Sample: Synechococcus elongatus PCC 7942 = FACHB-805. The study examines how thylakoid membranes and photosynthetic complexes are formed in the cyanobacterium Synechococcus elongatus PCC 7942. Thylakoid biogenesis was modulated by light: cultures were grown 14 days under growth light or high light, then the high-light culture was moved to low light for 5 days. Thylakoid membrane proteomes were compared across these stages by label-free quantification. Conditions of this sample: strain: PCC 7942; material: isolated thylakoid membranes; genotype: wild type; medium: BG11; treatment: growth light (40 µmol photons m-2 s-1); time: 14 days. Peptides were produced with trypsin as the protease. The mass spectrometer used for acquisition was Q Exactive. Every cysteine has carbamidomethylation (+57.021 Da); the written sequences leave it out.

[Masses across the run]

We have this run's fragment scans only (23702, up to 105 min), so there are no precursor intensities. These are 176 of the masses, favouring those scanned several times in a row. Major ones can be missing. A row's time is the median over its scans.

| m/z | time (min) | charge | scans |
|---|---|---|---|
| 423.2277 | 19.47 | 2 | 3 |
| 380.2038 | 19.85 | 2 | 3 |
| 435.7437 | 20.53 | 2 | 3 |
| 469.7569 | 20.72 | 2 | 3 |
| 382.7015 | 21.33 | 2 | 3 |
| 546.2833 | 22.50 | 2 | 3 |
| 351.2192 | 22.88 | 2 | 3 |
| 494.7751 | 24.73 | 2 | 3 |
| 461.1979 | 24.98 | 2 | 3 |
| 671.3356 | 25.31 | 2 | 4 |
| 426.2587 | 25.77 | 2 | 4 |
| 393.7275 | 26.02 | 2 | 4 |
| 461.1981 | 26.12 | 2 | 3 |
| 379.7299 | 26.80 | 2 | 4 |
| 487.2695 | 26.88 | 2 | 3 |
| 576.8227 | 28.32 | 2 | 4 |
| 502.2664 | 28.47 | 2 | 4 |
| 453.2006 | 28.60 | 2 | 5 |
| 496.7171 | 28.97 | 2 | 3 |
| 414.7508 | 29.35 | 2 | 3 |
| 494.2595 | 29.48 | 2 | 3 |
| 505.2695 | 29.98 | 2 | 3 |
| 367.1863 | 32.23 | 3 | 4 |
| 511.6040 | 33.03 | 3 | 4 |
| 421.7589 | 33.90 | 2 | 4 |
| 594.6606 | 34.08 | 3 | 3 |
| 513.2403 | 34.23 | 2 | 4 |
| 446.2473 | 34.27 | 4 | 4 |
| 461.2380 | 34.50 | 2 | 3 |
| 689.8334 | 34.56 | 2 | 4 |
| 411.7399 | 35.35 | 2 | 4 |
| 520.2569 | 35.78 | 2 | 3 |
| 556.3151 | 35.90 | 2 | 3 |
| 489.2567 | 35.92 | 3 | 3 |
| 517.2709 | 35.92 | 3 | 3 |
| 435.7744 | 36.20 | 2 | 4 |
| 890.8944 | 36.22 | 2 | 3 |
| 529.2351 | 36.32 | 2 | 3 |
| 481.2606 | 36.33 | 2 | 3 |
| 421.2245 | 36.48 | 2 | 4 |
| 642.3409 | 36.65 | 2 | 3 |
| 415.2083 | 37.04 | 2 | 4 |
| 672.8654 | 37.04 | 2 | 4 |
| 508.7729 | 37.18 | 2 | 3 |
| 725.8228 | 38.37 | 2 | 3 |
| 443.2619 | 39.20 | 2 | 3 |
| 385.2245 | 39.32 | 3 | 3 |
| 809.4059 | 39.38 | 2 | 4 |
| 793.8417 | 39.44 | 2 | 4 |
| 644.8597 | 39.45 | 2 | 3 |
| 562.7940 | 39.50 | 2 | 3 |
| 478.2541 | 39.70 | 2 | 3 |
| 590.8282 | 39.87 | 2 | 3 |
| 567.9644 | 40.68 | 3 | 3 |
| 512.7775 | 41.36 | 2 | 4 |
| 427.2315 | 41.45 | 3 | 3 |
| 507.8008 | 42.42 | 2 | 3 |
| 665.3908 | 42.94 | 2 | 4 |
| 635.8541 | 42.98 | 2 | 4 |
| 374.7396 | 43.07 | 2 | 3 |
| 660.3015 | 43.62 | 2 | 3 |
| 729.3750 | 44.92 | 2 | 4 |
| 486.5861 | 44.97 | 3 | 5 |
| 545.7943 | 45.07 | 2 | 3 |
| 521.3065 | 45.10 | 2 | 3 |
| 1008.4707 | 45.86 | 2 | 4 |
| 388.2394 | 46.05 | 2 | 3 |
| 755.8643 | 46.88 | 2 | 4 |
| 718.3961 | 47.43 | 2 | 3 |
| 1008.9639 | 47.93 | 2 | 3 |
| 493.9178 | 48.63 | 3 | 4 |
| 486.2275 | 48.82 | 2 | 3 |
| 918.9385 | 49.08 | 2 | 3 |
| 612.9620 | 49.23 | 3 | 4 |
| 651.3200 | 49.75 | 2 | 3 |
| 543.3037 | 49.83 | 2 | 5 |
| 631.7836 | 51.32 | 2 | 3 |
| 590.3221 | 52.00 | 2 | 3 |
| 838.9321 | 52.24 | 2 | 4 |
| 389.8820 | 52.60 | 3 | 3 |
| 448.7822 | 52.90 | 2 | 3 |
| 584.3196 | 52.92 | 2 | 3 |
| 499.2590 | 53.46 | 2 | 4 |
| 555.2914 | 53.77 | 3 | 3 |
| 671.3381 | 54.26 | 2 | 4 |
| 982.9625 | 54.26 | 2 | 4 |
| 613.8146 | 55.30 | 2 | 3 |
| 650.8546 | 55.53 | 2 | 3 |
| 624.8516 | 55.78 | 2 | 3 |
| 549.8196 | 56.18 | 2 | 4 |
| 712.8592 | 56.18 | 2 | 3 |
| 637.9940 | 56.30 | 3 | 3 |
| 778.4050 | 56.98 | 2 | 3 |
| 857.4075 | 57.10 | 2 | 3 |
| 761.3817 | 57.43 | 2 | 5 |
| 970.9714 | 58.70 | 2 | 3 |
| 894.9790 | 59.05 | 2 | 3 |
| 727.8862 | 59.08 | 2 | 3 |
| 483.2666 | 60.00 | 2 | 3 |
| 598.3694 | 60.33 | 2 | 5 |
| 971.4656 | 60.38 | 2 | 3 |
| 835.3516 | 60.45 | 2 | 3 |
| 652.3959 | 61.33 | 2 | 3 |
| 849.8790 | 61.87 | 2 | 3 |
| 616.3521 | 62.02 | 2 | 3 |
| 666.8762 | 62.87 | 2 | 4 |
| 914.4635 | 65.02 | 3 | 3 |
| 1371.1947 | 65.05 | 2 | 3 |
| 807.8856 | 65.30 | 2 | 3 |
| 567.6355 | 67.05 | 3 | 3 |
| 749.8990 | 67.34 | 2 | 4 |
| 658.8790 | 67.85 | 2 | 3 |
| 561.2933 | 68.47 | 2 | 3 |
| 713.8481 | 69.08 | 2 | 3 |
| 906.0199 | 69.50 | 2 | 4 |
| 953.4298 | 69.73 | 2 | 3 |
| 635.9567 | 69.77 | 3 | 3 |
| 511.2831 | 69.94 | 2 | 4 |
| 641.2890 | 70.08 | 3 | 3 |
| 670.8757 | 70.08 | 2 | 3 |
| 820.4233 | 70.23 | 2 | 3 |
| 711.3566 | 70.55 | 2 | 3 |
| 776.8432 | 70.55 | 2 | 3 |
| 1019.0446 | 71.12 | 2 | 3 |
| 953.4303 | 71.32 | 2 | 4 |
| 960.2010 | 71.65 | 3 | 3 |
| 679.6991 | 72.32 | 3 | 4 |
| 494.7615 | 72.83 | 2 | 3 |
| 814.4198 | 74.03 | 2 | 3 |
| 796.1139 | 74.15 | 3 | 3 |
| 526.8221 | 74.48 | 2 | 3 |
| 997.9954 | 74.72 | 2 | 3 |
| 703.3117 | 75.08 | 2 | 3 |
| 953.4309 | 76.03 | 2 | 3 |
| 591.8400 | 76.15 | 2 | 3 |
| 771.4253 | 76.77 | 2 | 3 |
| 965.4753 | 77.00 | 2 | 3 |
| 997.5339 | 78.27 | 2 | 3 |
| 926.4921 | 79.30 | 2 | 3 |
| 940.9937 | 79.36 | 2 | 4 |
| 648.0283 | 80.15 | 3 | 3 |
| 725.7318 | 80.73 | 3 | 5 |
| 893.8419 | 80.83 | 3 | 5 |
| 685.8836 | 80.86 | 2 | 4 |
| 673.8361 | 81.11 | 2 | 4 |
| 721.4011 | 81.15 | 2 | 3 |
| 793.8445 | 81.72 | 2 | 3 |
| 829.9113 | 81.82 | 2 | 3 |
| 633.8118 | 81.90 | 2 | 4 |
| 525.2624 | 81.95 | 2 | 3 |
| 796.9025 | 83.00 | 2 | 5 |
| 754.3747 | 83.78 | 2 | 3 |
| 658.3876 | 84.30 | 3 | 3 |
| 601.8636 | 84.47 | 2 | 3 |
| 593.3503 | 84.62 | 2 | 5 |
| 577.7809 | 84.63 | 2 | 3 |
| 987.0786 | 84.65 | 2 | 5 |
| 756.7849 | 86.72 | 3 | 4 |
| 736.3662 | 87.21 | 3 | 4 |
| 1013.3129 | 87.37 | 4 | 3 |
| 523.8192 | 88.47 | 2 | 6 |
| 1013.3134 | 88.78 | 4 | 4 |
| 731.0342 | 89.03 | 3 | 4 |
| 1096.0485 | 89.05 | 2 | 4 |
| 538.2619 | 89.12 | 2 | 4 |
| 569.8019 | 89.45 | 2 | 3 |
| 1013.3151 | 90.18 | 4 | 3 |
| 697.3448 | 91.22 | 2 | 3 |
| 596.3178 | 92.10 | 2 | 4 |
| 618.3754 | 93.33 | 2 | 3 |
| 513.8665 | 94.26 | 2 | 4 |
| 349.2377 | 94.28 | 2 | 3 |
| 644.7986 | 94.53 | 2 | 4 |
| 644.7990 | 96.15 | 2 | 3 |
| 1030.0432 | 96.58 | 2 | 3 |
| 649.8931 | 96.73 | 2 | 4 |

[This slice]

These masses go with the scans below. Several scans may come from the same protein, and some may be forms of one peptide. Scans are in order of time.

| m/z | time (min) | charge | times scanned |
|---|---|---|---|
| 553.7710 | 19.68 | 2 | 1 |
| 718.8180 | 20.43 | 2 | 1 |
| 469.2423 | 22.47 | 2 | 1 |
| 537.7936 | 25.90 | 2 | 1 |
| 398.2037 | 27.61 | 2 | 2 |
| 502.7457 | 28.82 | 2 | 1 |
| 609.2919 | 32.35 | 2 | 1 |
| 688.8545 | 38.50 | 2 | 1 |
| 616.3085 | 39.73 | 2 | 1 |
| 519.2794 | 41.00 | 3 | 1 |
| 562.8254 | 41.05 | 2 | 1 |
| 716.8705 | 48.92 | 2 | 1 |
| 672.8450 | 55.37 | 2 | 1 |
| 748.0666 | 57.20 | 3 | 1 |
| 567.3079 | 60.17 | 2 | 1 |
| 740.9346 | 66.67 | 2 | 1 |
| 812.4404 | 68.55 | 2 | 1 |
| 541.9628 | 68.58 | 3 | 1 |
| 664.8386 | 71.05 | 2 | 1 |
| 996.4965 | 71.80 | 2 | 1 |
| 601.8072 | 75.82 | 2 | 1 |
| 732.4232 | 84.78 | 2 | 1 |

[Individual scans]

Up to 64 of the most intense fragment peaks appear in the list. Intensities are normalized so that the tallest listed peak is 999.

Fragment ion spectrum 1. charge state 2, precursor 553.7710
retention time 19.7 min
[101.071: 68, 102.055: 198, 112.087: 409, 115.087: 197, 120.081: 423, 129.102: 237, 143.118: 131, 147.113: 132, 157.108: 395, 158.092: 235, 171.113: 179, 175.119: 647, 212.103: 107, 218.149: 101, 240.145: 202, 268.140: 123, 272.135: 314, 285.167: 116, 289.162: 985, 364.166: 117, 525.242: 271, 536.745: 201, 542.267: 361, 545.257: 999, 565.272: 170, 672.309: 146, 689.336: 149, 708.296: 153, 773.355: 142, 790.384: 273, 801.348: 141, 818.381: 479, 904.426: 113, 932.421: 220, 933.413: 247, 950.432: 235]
Top candidate: RQQEFENR
Match probability: 0.99
Peak assignments:
101.071 imm. Q
102.055 imm. E
112.087 imm. R-17
120.081 imm. F
157.108 y_1-18
158.092 y_1-17
175.119 y_1
268.140 b_2-17
272.135 y_2-17
285.167 b_2
289.162 y_2
525.242 b_4-17
542.267 b_4
545.257 parent-17^2
565.272 y_4
672.309 b_5-17
689.336 b_5
790.384 a_6
801.348 b_6-17
818.381 b_6
904.426 a_7
932.421 b_7
933.413 y_7-17
950.432 y_7

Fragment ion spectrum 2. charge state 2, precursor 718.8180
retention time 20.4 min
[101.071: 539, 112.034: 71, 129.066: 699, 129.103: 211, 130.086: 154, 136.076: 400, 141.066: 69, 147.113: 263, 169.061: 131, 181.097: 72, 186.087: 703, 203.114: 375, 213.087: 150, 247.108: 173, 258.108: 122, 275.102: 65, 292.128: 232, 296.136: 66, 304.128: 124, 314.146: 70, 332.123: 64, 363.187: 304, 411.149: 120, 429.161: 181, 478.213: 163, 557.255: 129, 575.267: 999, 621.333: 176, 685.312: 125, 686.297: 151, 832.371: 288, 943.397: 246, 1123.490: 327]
Top candidate: GAGQYQEQPDSEK
Match probability: 0.99
Peak assignments:
101.071 a_2
129.066 b_2
129.103 y_1-18
130.086 y_1-17
136.076 imm. Y
147.113 y_1
186.087 b_3
213.087 PD internal
258.108 QE internal
292.128 QY internal
296.136 b_4-18
314.146 b_4
363.187 y_3
429.161 PDSE internal
478.213 y_4
557.255 y_5-18
575.267 y_5
685.312 y_6-18
686.297 y_6-17
832.371 y_7
943.397 y_8-17
1123.490 y_9

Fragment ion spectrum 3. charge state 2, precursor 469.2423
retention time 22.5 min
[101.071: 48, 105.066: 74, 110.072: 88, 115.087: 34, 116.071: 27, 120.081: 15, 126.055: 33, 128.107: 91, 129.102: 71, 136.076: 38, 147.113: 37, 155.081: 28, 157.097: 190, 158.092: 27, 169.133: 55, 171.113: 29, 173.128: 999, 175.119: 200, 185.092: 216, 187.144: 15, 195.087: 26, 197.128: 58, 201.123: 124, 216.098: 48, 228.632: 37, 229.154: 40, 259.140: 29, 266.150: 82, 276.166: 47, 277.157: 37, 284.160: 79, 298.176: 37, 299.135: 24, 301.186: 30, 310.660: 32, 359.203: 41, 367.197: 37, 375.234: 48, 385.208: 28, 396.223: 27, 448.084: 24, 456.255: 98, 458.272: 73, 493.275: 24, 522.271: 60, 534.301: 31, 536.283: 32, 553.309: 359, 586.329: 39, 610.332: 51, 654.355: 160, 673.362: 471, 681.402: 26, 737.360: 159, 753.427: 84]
Top candidate: SISQM(ox)VTR
Match probability: 0.80
Other contenders: something unlisted (0.20)
Peak assignments:
101.071 imm. Q
158.092 y_1-17
173.128 a_2
175.119 y_1
201.123 b_2
259.140 y_2-17
276.166 y_2
375.234 y_3
458.272 y_4-64
522.271 y_4
586.329 y_5-64
673.362 y_6-64
737.360 y_6
Probable co-eluting peptide: SPVTPPPSR, charge 2, m/z 469.26; its peaks: b_2 185.092, b_3 284.160, y_3 359.203, b_4 385.208, y_4 456.255, y_5 553.309, y_6 654.355, y_7 753.427

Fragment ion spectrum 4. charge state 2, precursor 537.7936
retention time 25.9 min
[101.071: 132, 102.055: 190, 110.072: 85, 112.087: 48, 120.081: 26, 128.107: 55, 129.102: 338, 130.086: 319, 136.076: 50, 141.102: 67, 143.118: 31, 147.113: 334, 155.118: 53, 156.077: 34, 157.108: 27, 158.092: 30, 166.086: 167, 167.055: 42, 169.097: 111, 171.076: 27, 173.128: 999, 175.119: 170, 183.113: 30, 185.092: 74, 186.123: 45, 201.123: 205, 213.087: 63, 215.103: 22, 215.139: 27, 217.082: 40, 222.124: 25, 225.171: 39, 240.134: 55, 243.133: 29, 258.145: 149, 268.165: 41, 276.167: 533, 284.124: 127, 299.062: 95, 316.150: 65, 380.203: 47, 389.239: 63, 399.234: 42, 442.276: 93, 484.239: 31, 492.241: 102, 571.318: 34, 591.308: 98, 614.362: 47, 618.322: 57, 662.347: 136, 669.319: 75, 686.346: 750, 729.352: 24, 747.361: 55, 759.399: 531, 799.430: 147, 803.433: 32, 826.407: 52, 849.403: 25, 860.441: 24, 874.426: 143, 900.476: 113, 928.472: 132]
Top candidate: RLETADLEK
Match probability: 0.98
Peak assignments:
102.055 imm. E
112.087 imm. R-17
129.102 y_1-18
130.086 y_1-17
147.113 y_1
258.145 y_2-18
389.239 y_3
399.234 b_3
571.318 b_5
669.319 b_6-17
686.346 b_6
799.430 b_7
900.476 a_8
928.472 b_8

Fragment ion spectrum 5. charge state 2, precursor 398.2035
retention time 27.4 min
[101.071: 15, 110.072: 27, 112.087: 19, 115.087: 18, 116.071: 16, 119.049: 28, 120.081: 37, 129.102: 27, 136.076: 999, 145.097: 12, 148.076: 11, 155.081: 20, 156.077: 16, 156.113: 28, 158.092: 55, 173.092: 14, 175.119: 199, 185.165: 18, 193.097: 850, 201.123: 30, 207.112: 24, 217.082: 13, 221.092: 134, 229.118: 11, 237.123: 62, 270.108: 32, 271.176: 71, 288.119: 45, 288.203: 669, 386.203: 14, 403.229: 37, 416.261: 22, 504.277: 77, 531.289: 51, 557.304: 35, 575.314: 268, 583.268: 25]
Top candidate: unknown

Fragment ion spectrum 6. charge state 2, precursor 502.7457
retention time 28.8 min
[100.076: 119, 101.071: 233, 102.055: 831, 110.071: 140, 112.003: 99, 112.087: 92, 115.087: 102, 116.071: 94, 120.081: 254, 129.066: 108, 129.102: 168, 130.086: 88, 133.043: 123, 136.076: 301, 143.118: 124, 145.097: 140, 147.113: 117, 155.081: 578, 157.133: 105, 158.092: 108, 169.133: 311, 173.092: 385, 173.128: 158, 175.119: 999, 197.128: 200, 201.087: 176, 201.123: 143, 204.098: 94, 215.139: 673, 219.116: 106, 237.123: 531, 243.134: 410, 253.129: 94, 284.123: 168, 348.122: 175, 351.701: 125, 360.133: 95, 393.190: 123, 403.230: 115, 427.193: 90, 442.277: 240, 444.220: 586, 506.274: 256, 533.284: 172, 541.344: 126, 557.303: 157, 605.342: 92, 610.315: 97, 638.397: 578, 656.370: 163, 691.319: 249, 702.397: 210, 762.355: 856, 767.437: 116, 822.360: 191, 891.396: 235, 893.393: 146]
Top candidate: IEAGACLDR
Match probability: 0.85
Other contenders: something unlisted (0.15)
Peak assignments:
102.055 imm. E
112.087 imm. R-17
133.043 imm. C(cam)
158.092 y_1-17
175.119 y_1
215.139 a_2
243.134 b_2
360.133 AGAC internal
403.230 y_3
691.319 y_6
762.355 y_7
891.396 y_8

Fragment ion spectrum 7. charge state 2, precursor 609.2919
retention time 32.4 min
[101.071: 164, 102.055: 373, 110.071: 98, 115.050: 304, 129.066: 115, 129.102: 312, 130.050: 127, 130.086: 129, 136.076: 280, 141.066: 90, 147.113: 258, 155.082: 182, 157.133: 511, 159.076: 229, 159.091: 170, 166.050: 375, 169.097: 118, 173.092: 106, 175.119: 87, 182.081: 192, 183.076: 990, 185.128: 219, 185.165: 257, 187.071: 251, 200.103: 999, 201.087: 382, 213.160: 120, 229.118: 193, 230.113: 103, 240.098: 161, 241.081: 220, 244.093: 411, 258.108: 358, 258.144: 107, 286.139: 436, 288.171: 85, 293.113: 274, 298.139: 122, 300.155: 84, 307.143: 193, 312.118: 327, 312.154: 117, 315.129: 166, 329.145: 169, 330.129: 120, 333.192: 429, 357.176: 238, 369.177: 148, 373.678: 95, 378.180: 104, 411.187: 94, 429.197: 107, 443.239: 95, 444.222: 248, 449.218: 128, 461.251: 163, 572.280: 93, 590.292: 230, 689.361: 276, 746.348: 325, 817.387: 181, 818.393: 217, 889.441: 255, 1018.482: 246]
Top candidate: AQEAEVEQWK
Match probability: 0.99
Peak assignments:
101.071 imm. Q
102.055 imm. E
129.102 y_1-18
130.086 y_1-17
147.113 y_1
159.091 imm. W
183.076 b_2-17
200.103 b_2
300.155 AEV internal
312.118 b_3-17
329.145 b_3
330.129 EAE internal
333.192 y_2
357.176 VEQ internal
429.197 EAEV internal
443.239 y_3-18
444.222 y_3-17
461.251 y_3
572.280 y_4-18
590.292 y_4
689.361 y_5
889.441 y_7
1018.482 y_8

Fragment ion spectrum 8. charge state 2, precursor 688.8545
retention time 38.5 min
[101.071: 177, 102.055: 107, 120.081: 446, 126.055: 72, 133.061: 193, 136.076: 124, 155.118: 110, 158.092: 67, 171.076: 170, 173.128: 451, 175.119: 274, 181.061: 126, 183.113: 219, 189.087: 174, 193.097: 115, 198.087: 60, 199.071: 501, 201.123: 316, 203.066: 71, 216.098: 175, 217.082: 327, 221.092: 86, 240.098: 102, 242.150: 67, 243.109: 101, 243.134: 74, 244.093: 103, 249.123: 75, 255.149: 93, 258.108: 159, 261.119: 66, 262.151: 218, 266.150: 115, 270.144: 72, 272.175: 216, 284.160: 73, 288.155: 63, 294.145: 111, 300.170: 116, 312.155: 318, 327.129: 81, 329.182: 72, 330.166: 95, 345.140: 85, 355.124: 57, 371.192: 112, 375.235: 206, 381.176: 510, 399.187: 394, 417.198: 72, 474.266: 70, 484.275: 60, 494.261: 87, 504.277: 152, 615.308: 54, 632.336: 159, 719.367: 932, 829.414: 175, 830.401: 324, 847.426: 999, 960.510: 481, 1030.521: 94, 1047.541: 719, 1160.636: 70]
Top candidate: ESLSIQSQELSR
Match probability: 0.99
Peak assignments:
101.071 imm. Q
102.055 a_1
158.092 y_1-17
173.128 SL-28 internal
175.119 y_1
183.113 SL-18 internal
189.087 a_2
198.087 QS-18 internal
199.071 b_2-18
201.123 SL internal
216.098 QS internal
217.082 b_2
240.098 QE-18 internal
242.150 IQ internal
243.134 EL internal
258.108 QE internal
262.151 y_2
270.144 SLS-18 internal
288.155 SLS internal
312.155 b_3-18
327.129 SQE-18 internal
329.182 SIQ internal
330.166 b_3
345.140 SQE internal
371.192 QEL internal
375.235 y_3
399.187 b_4-18
417.198 b_4
504.277 y_4
615.308 y_5-17
632.336 y_5
719.367 y_6
829.414 y_7-18
830.401 y_7-17
847.426 y_7
960.510 y_8
1030.521 y_9-17
1047.541 y_9
1160.636 y_10

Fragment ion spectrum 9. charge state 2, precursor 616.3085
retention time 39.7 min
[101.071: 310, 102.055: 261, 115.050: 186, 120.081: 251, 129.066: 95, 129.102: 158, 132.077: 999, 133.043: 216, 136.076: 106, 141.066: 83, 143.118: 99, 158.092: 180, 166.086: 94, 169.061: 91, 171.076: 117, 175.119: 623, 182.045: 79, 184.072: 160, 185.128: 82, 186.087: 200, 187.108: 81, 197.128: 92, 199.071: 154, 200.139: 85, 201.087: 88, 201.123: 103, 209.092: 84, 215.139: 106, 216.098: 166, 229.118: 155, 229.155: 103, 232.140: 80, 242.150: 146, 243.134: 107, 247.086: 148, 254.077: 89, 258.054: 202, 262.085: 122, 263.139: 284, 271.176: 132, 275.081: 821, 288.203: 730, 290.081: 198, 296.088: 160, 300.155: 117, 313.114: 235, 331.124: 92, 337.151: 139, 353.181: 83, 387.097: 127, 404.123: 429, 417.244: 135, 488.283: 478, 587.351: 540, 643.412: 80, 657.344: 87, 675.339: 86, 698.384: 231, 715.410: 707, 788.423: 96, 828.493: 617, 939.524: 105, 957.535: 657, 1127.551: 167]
Top candidate: NCELQVAEIR
Match probability: 0.99
Peak assignments:
101.071 imm. Q
102.055 imm. E
133.043 imm. C(cam)
158.092 y_1-17
175.119 y_1
201.087 AE internal
215.139 EL-28 internal
242.150 LQ internal
243.134 EL internal
247.086 a_2
258.054 b_2-17
262.085 CE-28 internal
271.176 y_2-17
275.081 b_2
288.203 y_2
290.081 CE internal
300.155 VAE internal
387.097 b_3-17
404.123 b_3
417.244 y_3
488.283 y_4
587.351 y_5
698.384 y_6-17
715.410 y_6
828.493 y_7
939.524 y_8-18
957.535 y_8

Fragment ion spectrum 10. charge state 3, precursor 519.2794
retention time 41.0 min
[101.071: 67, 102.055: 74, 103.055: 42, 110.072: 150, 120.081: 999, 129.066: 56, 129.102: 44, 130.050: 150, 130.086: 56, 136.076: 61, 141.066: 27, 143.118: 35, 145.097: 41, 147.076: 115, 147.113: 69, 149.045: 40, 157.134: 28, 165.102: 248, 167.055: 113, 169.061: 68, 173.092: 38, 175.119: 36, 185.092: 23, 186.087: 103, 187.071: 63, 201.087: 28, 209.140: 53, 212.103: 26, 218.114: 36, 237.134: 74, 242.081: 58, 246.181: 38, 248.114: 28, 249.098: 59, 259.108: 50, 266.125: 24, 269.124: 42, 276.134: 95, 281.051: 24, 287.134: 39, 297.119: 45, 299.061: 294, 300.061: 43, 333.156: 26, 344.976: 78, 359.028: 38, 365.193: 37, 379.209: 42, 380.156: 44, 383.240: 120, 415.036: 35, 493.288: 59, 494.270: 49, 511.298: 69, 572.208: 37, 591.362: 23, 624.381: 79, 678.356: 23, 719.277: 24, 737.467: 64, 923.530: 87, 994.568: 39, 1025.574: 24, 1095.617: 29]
Top candidate: FQGQTAGELIQHVK
Match probability: 0.99
Peak assignments:
101.071 imm. Q
102.055 imm. E
110.072 imm. H
120.081 imm. F
129.066 AG internal
129.102 y_1-18
130.086 y_1-17
145.097 TA-28 internal
147.113 y_1
169.061 GE-18 internal
173.092 TA internal
186.087 QG internal
187.071 GE internal
209.140 HV-28 internal
237.134 HV internal
246.181 y_2
259.108 b_2-17
266.125 QH internal
269.124 GQT-18 internal
276.134 b_2
287.134 GQT internal
333.156 b_3
365.193 QHV internal
379.209 IQH internal
383.240 y_3
493.288 y_4-18
494.270 y_4-17
511.298 y_4
624.381 y_5
737.467 y_6
923.530 y_8
994.568 y_9
1095.617 y_10

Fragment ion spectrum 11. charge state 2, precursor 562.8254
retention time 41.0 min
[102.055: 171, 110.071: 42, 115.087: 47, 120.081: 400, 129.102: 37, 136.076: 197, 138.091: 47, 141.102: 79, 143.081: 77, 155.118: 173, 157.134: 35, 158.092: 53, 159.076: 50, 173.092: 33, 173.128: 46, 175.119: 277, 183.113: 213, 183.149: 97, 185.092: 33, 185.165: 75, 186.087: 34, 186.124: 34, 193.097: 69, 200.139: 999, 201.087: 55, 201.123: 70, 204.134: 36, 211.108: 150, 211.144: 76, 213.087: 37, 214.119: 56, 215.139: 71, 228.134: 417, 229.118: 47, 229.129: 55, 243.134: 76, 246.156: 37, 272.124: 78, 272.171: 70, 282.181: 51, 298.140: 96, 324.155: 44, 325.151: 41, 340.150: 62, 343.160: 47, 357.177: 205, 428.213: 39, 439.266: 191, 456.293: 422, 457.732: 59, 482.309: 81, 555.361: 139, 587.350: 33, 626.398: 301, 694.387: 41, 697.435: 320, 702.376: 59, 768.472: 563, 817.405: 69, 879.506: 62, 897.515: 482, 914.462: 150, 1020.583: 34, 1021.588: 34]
Top candidate: NLEAAAVPIAR
Match probability: 0.99
Peak assignments:
102.055 imm. E
115.087 AA-28 internal
143.081 AA internal
158.092 y_1-17
173.092 EA-28 internal
175.119 y_1
183.149 PI-28 internal
200.139 a_2
201.087 EA internal
211.108 b_2-17
211.144 PI internal
214.119 AAA internal
215.139 LE-28 internal
228.134 b_2
229.129 y_2-17
243.134 LE internal
246.156 y_2
272.124 EAA internal
282.181 PIA internal
340.150 b_3-17
343.160 EAAA internal
357.177 b_3
428.213 b_4
439.266 y_4-17
456.293 y_4
555.361 y_5
626.398 y_6
697.435 y_7
768.472 y_8
897.515 y_9

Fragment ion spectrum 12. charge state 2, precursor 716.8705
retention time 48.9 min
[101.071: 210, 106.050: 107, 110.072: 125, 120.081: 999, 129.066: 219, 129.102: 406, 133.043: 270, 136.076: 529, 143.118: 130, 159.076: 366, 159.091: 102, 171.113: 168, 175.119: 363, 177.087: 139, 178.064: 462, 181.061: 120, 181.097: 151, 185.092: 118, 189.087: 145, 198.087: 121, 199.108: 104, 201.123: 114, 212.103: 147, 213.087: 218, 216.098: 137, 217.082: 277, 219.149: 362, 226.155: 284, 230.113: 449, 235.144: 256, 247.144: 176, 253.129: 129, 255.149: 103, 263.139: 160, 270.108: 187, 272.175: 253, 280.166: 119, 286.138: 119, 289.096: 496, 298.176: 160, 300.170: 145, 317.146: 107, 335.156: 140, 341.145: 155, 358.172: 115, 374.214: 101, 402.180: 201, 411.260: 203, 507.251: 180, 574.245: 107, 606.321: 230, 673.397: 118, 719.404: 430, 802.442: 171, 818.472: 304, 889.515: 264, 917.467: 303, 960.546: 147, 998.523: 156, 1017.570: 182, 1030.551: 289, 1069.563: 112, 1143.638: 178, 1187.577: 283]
Top candidate: CQLLDESLVAQR with an M+1 precursor
Match probability: 0.99
Peak assignments:
101.071 imm. Q
133.043 a_1
175.119 y_1
289.096 b_2
374.214 y_3
402.180 b_3
673.397 y_6
802.442 y_7
917.467 y_8
1030.551 y_9
1143.638 y_10

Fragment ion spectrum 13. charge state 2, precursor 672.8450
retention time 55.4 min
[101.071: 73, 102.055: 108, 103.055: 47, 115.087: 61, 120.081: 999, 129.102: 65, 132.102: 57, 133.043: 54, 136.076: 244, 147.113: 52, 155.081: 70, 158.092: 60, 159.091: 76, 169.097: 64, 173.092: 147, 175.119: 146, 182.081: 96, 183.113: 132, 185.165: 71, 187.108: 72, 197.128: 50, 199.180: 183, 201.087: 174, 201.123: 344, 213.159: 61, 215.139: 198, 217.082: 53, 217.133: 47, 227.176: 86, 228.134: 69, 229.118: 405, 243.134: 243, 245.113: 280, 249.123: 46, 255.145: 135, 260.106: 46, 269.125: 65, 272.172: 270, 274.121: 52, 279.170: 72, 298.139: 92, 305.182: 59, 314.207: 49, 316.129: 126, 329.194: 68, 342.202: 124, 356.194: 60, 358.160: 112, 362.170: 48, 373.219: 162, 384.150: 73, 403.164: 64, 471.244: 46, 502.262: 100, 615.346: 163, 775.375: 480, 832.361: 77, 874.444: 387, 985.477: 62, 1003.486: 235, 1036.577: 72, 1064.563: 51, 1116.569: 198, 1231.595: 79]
Top candidate: LDLEVCLETPR
Match probability: 0.99
Peak assignments:
102.055 imm. E
133.043 imm. C(cam)
158.092 y_1-17
175.119 y_1
201.123 a_2
215.139 LE-28 internal
229.118 b_2
243.134 LE internal
255.145 y_2-17
260.106 VC internal
272.172 y_2
274.121 CL internal
314.207 a_3
342.202 b_3
356.194 y_3-17
358.160 DLE internal
373.219 y_3
403.164 CLE internal
471.244 b_4
502.262 y_4
615.346 y_5
775.375 y_6
874.444 y_7
985.477 y_8-18
1003.486 y_8
1116.569 y_9
1231.595 y_10

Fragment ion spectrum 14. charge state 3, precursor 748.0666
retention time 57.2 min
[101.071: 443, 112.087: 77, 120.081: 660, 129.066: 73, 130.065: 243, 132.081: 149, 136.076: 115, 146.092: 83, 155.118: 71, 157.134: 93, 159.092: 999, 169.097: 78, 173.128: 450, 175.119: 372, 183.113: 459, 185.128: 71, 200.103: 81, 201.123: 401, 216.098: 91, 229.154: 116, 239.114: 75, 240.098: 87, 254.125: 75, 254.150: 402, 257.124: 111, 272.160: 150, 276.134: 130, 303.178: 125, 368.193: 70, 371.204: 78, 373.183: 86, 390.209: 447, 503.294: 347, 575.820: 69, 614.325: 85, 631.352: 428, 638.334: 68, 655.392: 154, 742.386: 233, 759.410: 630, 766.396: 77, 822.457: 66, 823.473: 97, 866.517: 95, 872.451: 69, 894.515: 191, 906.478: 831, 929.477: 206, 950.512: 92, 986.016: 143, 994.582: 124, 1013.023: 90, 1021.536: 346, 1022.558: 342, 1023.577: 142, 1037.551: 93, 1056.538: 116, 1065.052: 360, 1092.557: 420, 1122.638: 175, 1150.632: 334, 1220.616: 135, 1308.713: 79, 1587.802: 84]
Top candidate: LSALNRPAAQQWFQQLSQR
Match probability: 0.99
Peak assignments:
101.071 imm. Q
112.087 imm. R-17
120.081 imm. F
157.134 AL-28 internal
159.092 imm. W
169.097 PA internal
173.128 a_2
175.119 y_1
183.113 b_2-18
185.128 AL internal
200.103 AQ internal
201.123 b_2
216.098 SQ internal
254.150 b_3-18
257.124 QQ internal
272.160 b_3
276.134 FQ internal
303.178 y_2
368.193 PAAQ internal
371.204 y_6-18^2
373.183 y_3-17
390.209 y_3
503.294 y_4
575.820 b_11^2
614.325 y_5-17
631.352 y_5
655.392 b_6
742.386 b_13^2
759.410 y_6
823.473 b_8
866.517 a_9
872.451 y_14^2
894.515 b_9
906.478 y_7
929.477 y_15^2
986.016 y_16^2
1013.023 y_17-17^2
1021.536 y_17^2
1056.538 y_18-17^2
1065.052 y_18^2
1092.557 y_8
1122.638 a_11
1150.632 b_11
1220.616 y_9
1587.802 y_13

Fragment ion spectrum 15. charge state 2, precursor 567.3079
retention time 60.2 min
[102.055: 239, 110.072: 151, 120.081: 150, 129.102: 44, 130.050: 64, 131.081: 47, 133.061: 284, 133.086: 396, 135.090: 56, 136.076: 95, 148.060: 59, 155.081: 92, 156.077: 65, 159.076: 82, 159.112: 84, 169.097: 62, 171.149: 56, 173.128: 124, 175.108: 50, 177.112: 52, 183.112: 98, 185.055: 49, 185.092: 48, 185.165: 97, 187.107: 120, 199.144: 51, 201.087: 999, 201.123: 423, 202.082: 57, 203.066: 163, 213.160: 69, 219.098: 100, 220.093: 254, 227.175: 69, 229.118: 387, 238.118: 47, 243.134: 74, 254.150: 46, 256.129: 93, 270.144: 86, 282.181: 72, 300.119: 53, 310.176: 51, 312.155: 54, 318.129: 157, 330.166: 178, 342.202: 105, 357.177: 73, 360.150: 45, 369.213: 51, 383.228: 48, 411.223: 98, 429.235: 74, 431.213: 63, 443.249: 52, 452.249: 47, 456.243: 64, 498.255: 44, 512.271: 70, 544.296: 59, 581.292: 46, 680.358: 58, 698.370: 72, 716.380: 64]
Top candidate: not identified

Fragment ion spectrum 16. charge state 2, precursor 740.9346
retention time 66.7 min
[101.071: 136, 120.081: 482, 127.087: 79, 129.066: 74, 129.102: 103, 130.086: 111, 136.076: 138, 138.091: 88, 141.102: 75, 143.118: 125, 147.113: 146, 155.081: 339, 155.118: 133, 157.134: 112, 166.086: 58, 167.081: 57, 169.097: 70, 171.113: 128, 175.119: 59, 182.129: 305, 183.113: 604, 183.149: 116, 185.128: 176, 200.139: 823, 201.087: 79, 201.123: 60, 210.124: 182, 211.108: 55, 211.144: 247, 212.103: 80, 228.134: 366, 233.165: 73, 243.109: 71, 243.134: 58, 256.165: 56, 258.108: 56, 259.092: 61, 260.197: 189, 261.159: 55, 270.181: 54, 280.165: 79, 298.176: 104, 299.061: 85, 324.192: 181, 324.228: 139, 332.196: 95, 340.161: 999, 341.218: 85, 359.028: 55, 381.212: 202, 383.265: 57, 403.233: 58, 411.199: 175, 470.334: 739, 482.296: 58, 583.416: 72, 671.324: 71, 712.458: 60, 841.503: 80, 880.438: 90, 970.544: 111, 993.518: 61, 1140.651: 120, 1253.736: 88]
Top candidate: QVLGLEEELPLLK
Match probability: 0.99
Peak assignments:
101.071 a_1
129.102 y_1-18
130.086 y_1-17
147.113 y_1
200.139 a_2
210.124 b_2-18
211.108 b_2-17
228.134 b_2
260.197 y_2
270.181 VLG internal
324.192 b_3-17
324.228 LPL internal
341.218 b_3
381.212 b_4-17
383.265 VLGL internal
470.334 y_4
583.416 y_5
712.458 y_6
841.503 y_7
880.438 b_8-18
970.544 y_8
993.518 b_9-18
1140.651 y_10
1253.736 y_11

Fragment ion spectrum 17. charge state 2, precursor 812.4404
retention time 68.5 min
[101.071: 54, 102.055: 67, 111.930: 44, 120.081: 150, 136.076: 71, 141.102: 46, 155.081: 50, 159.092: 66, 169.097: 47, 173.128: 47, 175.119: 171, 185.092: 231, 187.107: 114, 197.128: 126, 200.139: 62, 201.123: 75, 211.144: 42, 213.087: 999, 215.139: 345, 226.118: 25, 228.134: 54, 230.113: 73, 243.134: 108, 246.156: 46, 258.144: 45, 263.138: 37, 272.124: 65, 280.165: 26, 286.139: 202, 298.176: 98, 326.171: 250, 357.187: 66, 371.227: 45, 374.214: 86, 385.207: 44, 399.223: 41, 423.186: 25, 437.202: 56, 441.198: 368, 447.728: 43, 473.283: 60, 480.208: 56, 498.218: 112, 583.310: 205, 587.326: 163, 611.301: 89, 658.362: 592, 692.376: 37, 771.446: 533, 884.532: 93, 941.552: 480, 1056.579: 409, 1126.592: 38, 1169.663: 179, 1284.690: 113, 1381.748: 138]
Top candidate: ELPDLDGLIANVQAR
Match probability: 0.99
Peak assignments:
101.071 imm. Q
102.055 a_1
175.119 y_1
185.092 PD-28 internal
200.139 VQ-28 internal
211.144 LP internal
213.087 PD internal
215.139 a_2
228.134 VQ internal
243.134 b_2
246.156 y_2
286.139 LDG internal
326.171 LPD internal
357.187 y_3-17
374.214 y_3
399.223 LDGL internal
437.202 b_4-18
441.198 PDLD internal
473.283 y_4
498.218 PDLDG internal
587.326 y_5
611.301 PDLDGL internal
658.362 y_6
771.446 y_7
884.532 y_8
941.552 y_9
1056.579 y_10
1169.663 y_11
1284.690 y_12
1381.748 y_13

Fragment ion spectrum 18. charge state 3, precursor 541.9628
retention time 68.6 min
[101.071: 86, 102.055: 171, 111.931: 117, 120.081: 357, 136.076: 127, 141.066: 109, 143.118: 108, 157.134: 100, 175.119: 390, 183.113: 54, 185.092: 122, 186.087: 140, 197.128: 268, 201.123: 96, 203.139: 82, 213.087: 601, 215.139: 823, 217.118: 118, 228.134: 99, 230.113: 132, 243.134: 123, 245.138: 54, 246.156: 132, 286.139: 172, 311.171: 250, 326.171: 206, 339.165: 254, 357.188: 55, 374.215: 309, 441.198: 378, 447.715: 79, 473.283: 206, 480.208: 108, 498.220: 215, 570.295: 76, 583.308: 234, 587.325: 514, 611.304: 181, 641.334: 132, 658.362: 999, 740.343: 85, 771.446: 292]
Same neutral mass as scan 17, in a different charge state and at about the same time. The peaks in common include that scan's b_2, y_1, y_2, y_3, y_4, y_5, y_6 and y_7.
Top candidate: ELPDLDGLIANVQAR
Match probability: 0.99
Peak assignments:
101.071 imm. Q
102.055 a_1
175.119 y_1
185.092 PD-28 internal
186.087 AN internal
213.087 PD internal
215.139 a_2
228.134 VQ internal
243.134 b_2
246.156 y_2
286.139 LDG internal
326.171 LPD internal
357.188 y_3-17
374.215 y_3
441.198 PDLD internal
473.283 y_4
498.220 PDLDG internal
570.295 y_5-17
587.325 y_5
611.304 PDLDGL internal
641.334 y_6-17
658.362 y_6
740.343 b_7
771.446 y_7

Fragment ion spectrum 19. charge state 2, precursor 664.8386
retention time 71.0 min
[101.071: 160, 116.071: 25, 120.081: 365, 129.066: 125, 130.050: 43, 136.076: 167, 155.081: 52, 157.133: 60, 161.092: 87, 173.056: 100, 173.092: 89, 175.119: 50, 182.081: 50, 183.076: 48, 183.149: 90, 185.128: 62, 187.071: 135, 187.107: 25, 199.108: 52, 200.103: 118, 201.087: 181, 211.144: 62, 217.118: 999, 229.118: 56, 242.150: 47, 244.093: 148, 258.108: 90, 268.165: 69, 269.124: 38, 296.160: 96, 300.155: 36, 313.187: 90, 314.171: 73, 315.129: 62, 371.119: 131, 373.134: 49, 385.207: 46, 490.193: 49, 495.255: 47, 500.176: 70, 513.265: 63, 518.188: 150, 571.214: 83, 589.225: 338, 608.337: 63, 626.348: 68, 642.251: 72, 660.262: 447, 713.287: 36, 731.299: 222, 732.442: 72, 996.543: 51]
Top candidate: EAIAQLLDAADGAA
Match probability: 0.99
Peak assignments:
101.071 imm. Q
161.092 y_2
173.092 a_2
183.076 b_2-18
200.103 y_3-18
201.087 b_2
296.160 b_3-18
314.171 b_3
315.129 y_4-18
385.207 b_4
495.255 b_5-18
513.265 b_5
608.337 b_6-18
626.348 b_6
996.543 b_10

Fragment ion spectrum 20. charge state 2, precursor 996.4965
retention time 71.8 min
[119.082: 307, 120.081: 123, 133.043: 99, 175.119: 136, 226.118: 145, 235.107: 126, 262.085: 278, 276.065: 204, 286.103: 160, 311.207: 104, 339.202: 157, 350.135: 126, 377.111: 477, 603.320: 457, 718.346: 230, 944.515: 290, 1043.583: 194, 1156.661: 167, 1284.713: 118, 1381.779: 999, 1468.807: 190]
Top candidate: TCDFSPGALVLLDLNNSR
Match probability: 0.99
Peak assignments:
120.081 imm. F
133.043 imm. C(cam)
175.119 y_1
226.118 PGA internal
235.107 FS internal
262.085 b_2
276.065 CD internal
339.202 PGAL internal
350.135 DFS internal
377.111 b_3
603.320 y_5
718.346 y_6
944.515 y_8
1043.583 y_9
1156.661 y_10
1381.779 y_13
1468.807 y_14

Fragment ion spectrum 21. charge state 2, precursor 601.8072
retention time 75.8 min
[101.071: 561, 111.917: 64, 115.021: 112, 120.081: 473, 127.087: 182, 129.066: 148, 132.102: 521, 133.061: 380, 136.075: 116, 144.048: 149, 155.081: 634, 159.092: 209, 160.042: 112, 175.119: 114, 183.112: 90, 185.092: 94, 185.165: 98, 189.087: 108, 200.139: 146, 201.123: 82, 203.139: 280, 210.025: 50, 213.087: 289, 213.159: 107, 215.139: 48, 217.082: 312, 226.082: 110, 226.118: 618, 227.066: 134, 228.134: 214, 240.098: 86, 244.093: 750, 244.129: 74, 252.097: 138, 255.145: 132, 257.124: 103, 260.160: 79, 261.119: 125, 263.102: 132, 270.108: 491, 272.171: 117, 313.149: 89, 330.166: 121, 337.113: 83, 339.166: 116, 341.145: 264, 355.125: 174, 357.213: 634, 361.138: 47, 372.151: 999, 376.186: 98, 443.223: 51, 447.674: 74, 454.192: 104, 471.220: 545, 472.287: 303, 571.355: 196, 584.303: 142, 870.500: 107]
Top candidate: DQQVLFDPGAL
Match probability: 0.99
Peak assignments:
101.071 imm. Q
120.081 imm. F
132.102 y_1
203.139 y_2
226.082 b_2-18
226.118 PGA internal
227.066 b_2-17
244.093 b_2
260.160 y_3
270.108 DPG internal
341.145 DPGA internal
355.125 b_3-17
357.213 y_4
372.151 b_3
376.186 LFD internal
443.223 a_4
454.192 b_4-17
471.220 b_4
584.303 b_5

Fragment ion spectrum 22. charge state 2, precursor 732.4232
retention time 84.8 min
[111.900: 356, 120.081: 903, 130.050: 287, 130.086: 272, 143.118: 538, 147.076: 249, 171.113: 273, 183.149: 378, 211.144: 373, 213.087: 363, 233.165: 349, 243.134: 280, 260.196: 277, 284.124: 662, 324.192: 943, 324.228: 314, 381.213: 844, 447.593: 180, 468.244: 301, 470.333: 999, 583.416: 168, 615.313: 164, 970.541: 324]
Compared with scan 16, this peptide measures about 17.02 Da lighter. Recurring here: scan 16's y_2, y_4, y_5 and y_8. Shifted by that mass: scan 16's b_3 to 324.192.
Top candidate: (pyro)-QVLGLEEELPLLK
Match probability: 0.99
Peak assignments:
130.086 y_1-17
260.196 y_2
324.192 b_3
324.228 LPL internal
381.213 b_4
470.333 y_4
583.416 y_5
970.541 y_8

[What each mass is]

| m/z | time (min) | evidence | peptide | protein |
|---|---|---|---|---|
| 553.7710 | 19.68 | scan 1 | RQQEFENR | Uncharacterized protein (Q31P50) |
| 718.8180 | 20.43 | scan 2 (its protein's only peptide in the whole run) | GAGQYQEQPDSEK | WYL domain-containing protein (Q31KW1) (rests on one peptide) |
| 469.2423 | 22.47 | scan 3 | SISQM(ox)VTR (uncertain) | Mannose-1-phosphate guanyltransferase (Q31QY9), if the peptide is right |
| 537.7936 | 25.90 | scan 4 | RLETADLEK | Uncharacterized protein (Q31P50) |
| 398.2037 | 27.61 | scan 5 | no label | - |
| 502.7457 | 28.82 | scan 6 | IEAGACLDR | Mannose-1-phosphate guanyltransferase (Q31QY9) |
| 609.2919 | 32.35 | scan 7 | AQEAEVEQWK | Uncharacterized protein (Q31P50) |
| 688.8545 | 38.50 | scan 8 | ESLSIQSQELSR | Uncharacterized protein (Q31P50) |
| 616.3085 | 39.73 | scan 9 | NCELQVAEIR | Uncharacterized protein (Q31P50) |
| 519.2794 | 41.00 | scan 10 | FQGQTAGELIQHVK | DUF3153 domain-containing protein (Q31N45) |
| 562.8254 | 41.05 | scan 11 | NLEAAAVPIAR | Mannose-1-phosphate guanyltransferase (Q31QY9) |
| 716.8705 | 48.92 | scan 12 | CQLLDESLVAQR with an M+1 precursor | Uncharacterized protein (Q31P50) |
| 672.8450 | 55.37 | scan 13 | LDLEVCLETPR | DUF3153 domain-containing protein (Q31N45) |
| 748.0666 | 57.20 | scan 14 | LSALNRPAAQQWFQQLSQR | DUF3153 domain-containing protein (Q31N45) |
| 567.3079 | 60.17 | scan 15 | no label | - |
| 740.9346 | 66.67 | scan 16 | QVLGLEEELPLLK | TPR repeat (Q31PR3) |
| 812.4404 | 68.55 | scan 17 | ELPDLDGLIANVQAR | Uncharacterized protein (Q31P50) |
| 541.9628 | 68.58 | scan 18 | ELPDLDGLIANVQAR | Uncharacterized protein (Q31P50) |
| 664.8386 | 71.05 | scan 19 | EAIAQLLDAADGAA | TPR repeat (Q31PR3) |
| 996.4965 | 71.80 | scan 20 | TCDFSPGALVLLDLNNSR | Uncharacterized protein (Q31P50) |
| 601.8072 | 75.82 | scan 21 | DQQVLFDPGAL | DUF3153 domain-containing protein (Q31N45) |
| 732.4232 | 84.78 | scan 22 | (pyro)-QVLGLEEELPLLK | TPR repeat (Q31PR3) |

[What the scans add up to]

- Scans 1, 4, 7, 8, 9, 12, 17, 18 and 20: 8 peptides of Uncharacterized protein (Synpcc7942_1139, Q31P50). These scans cover residues 47-64, 92-121, 349-357, 384-395, 437-451 and 489-498 of its 556 residues.
- Scans 6 and 11: 2 peptides of Mannose-1-phosphate guanyltransferase (Synpcc7942_0498, Q31QY9). These scans cover residues 294-302 and 450-460 of its 837 residues. Scan 3 may belong here too.
- Scans 10, 13, 14 and 21: 4 peptides of DUF3153 domain-containing protein (Synpcc7942_1494, Q31N45). These scans cover residues 30-43, 48-66 and 149-170 of its 237 residues.
- Scans 16, 19 and 22: 2 peptides of TPR repeat (Synpcc7942_0926, Q31PR3). These scans cover residues 72-85 and 105-117 of its 419 residues.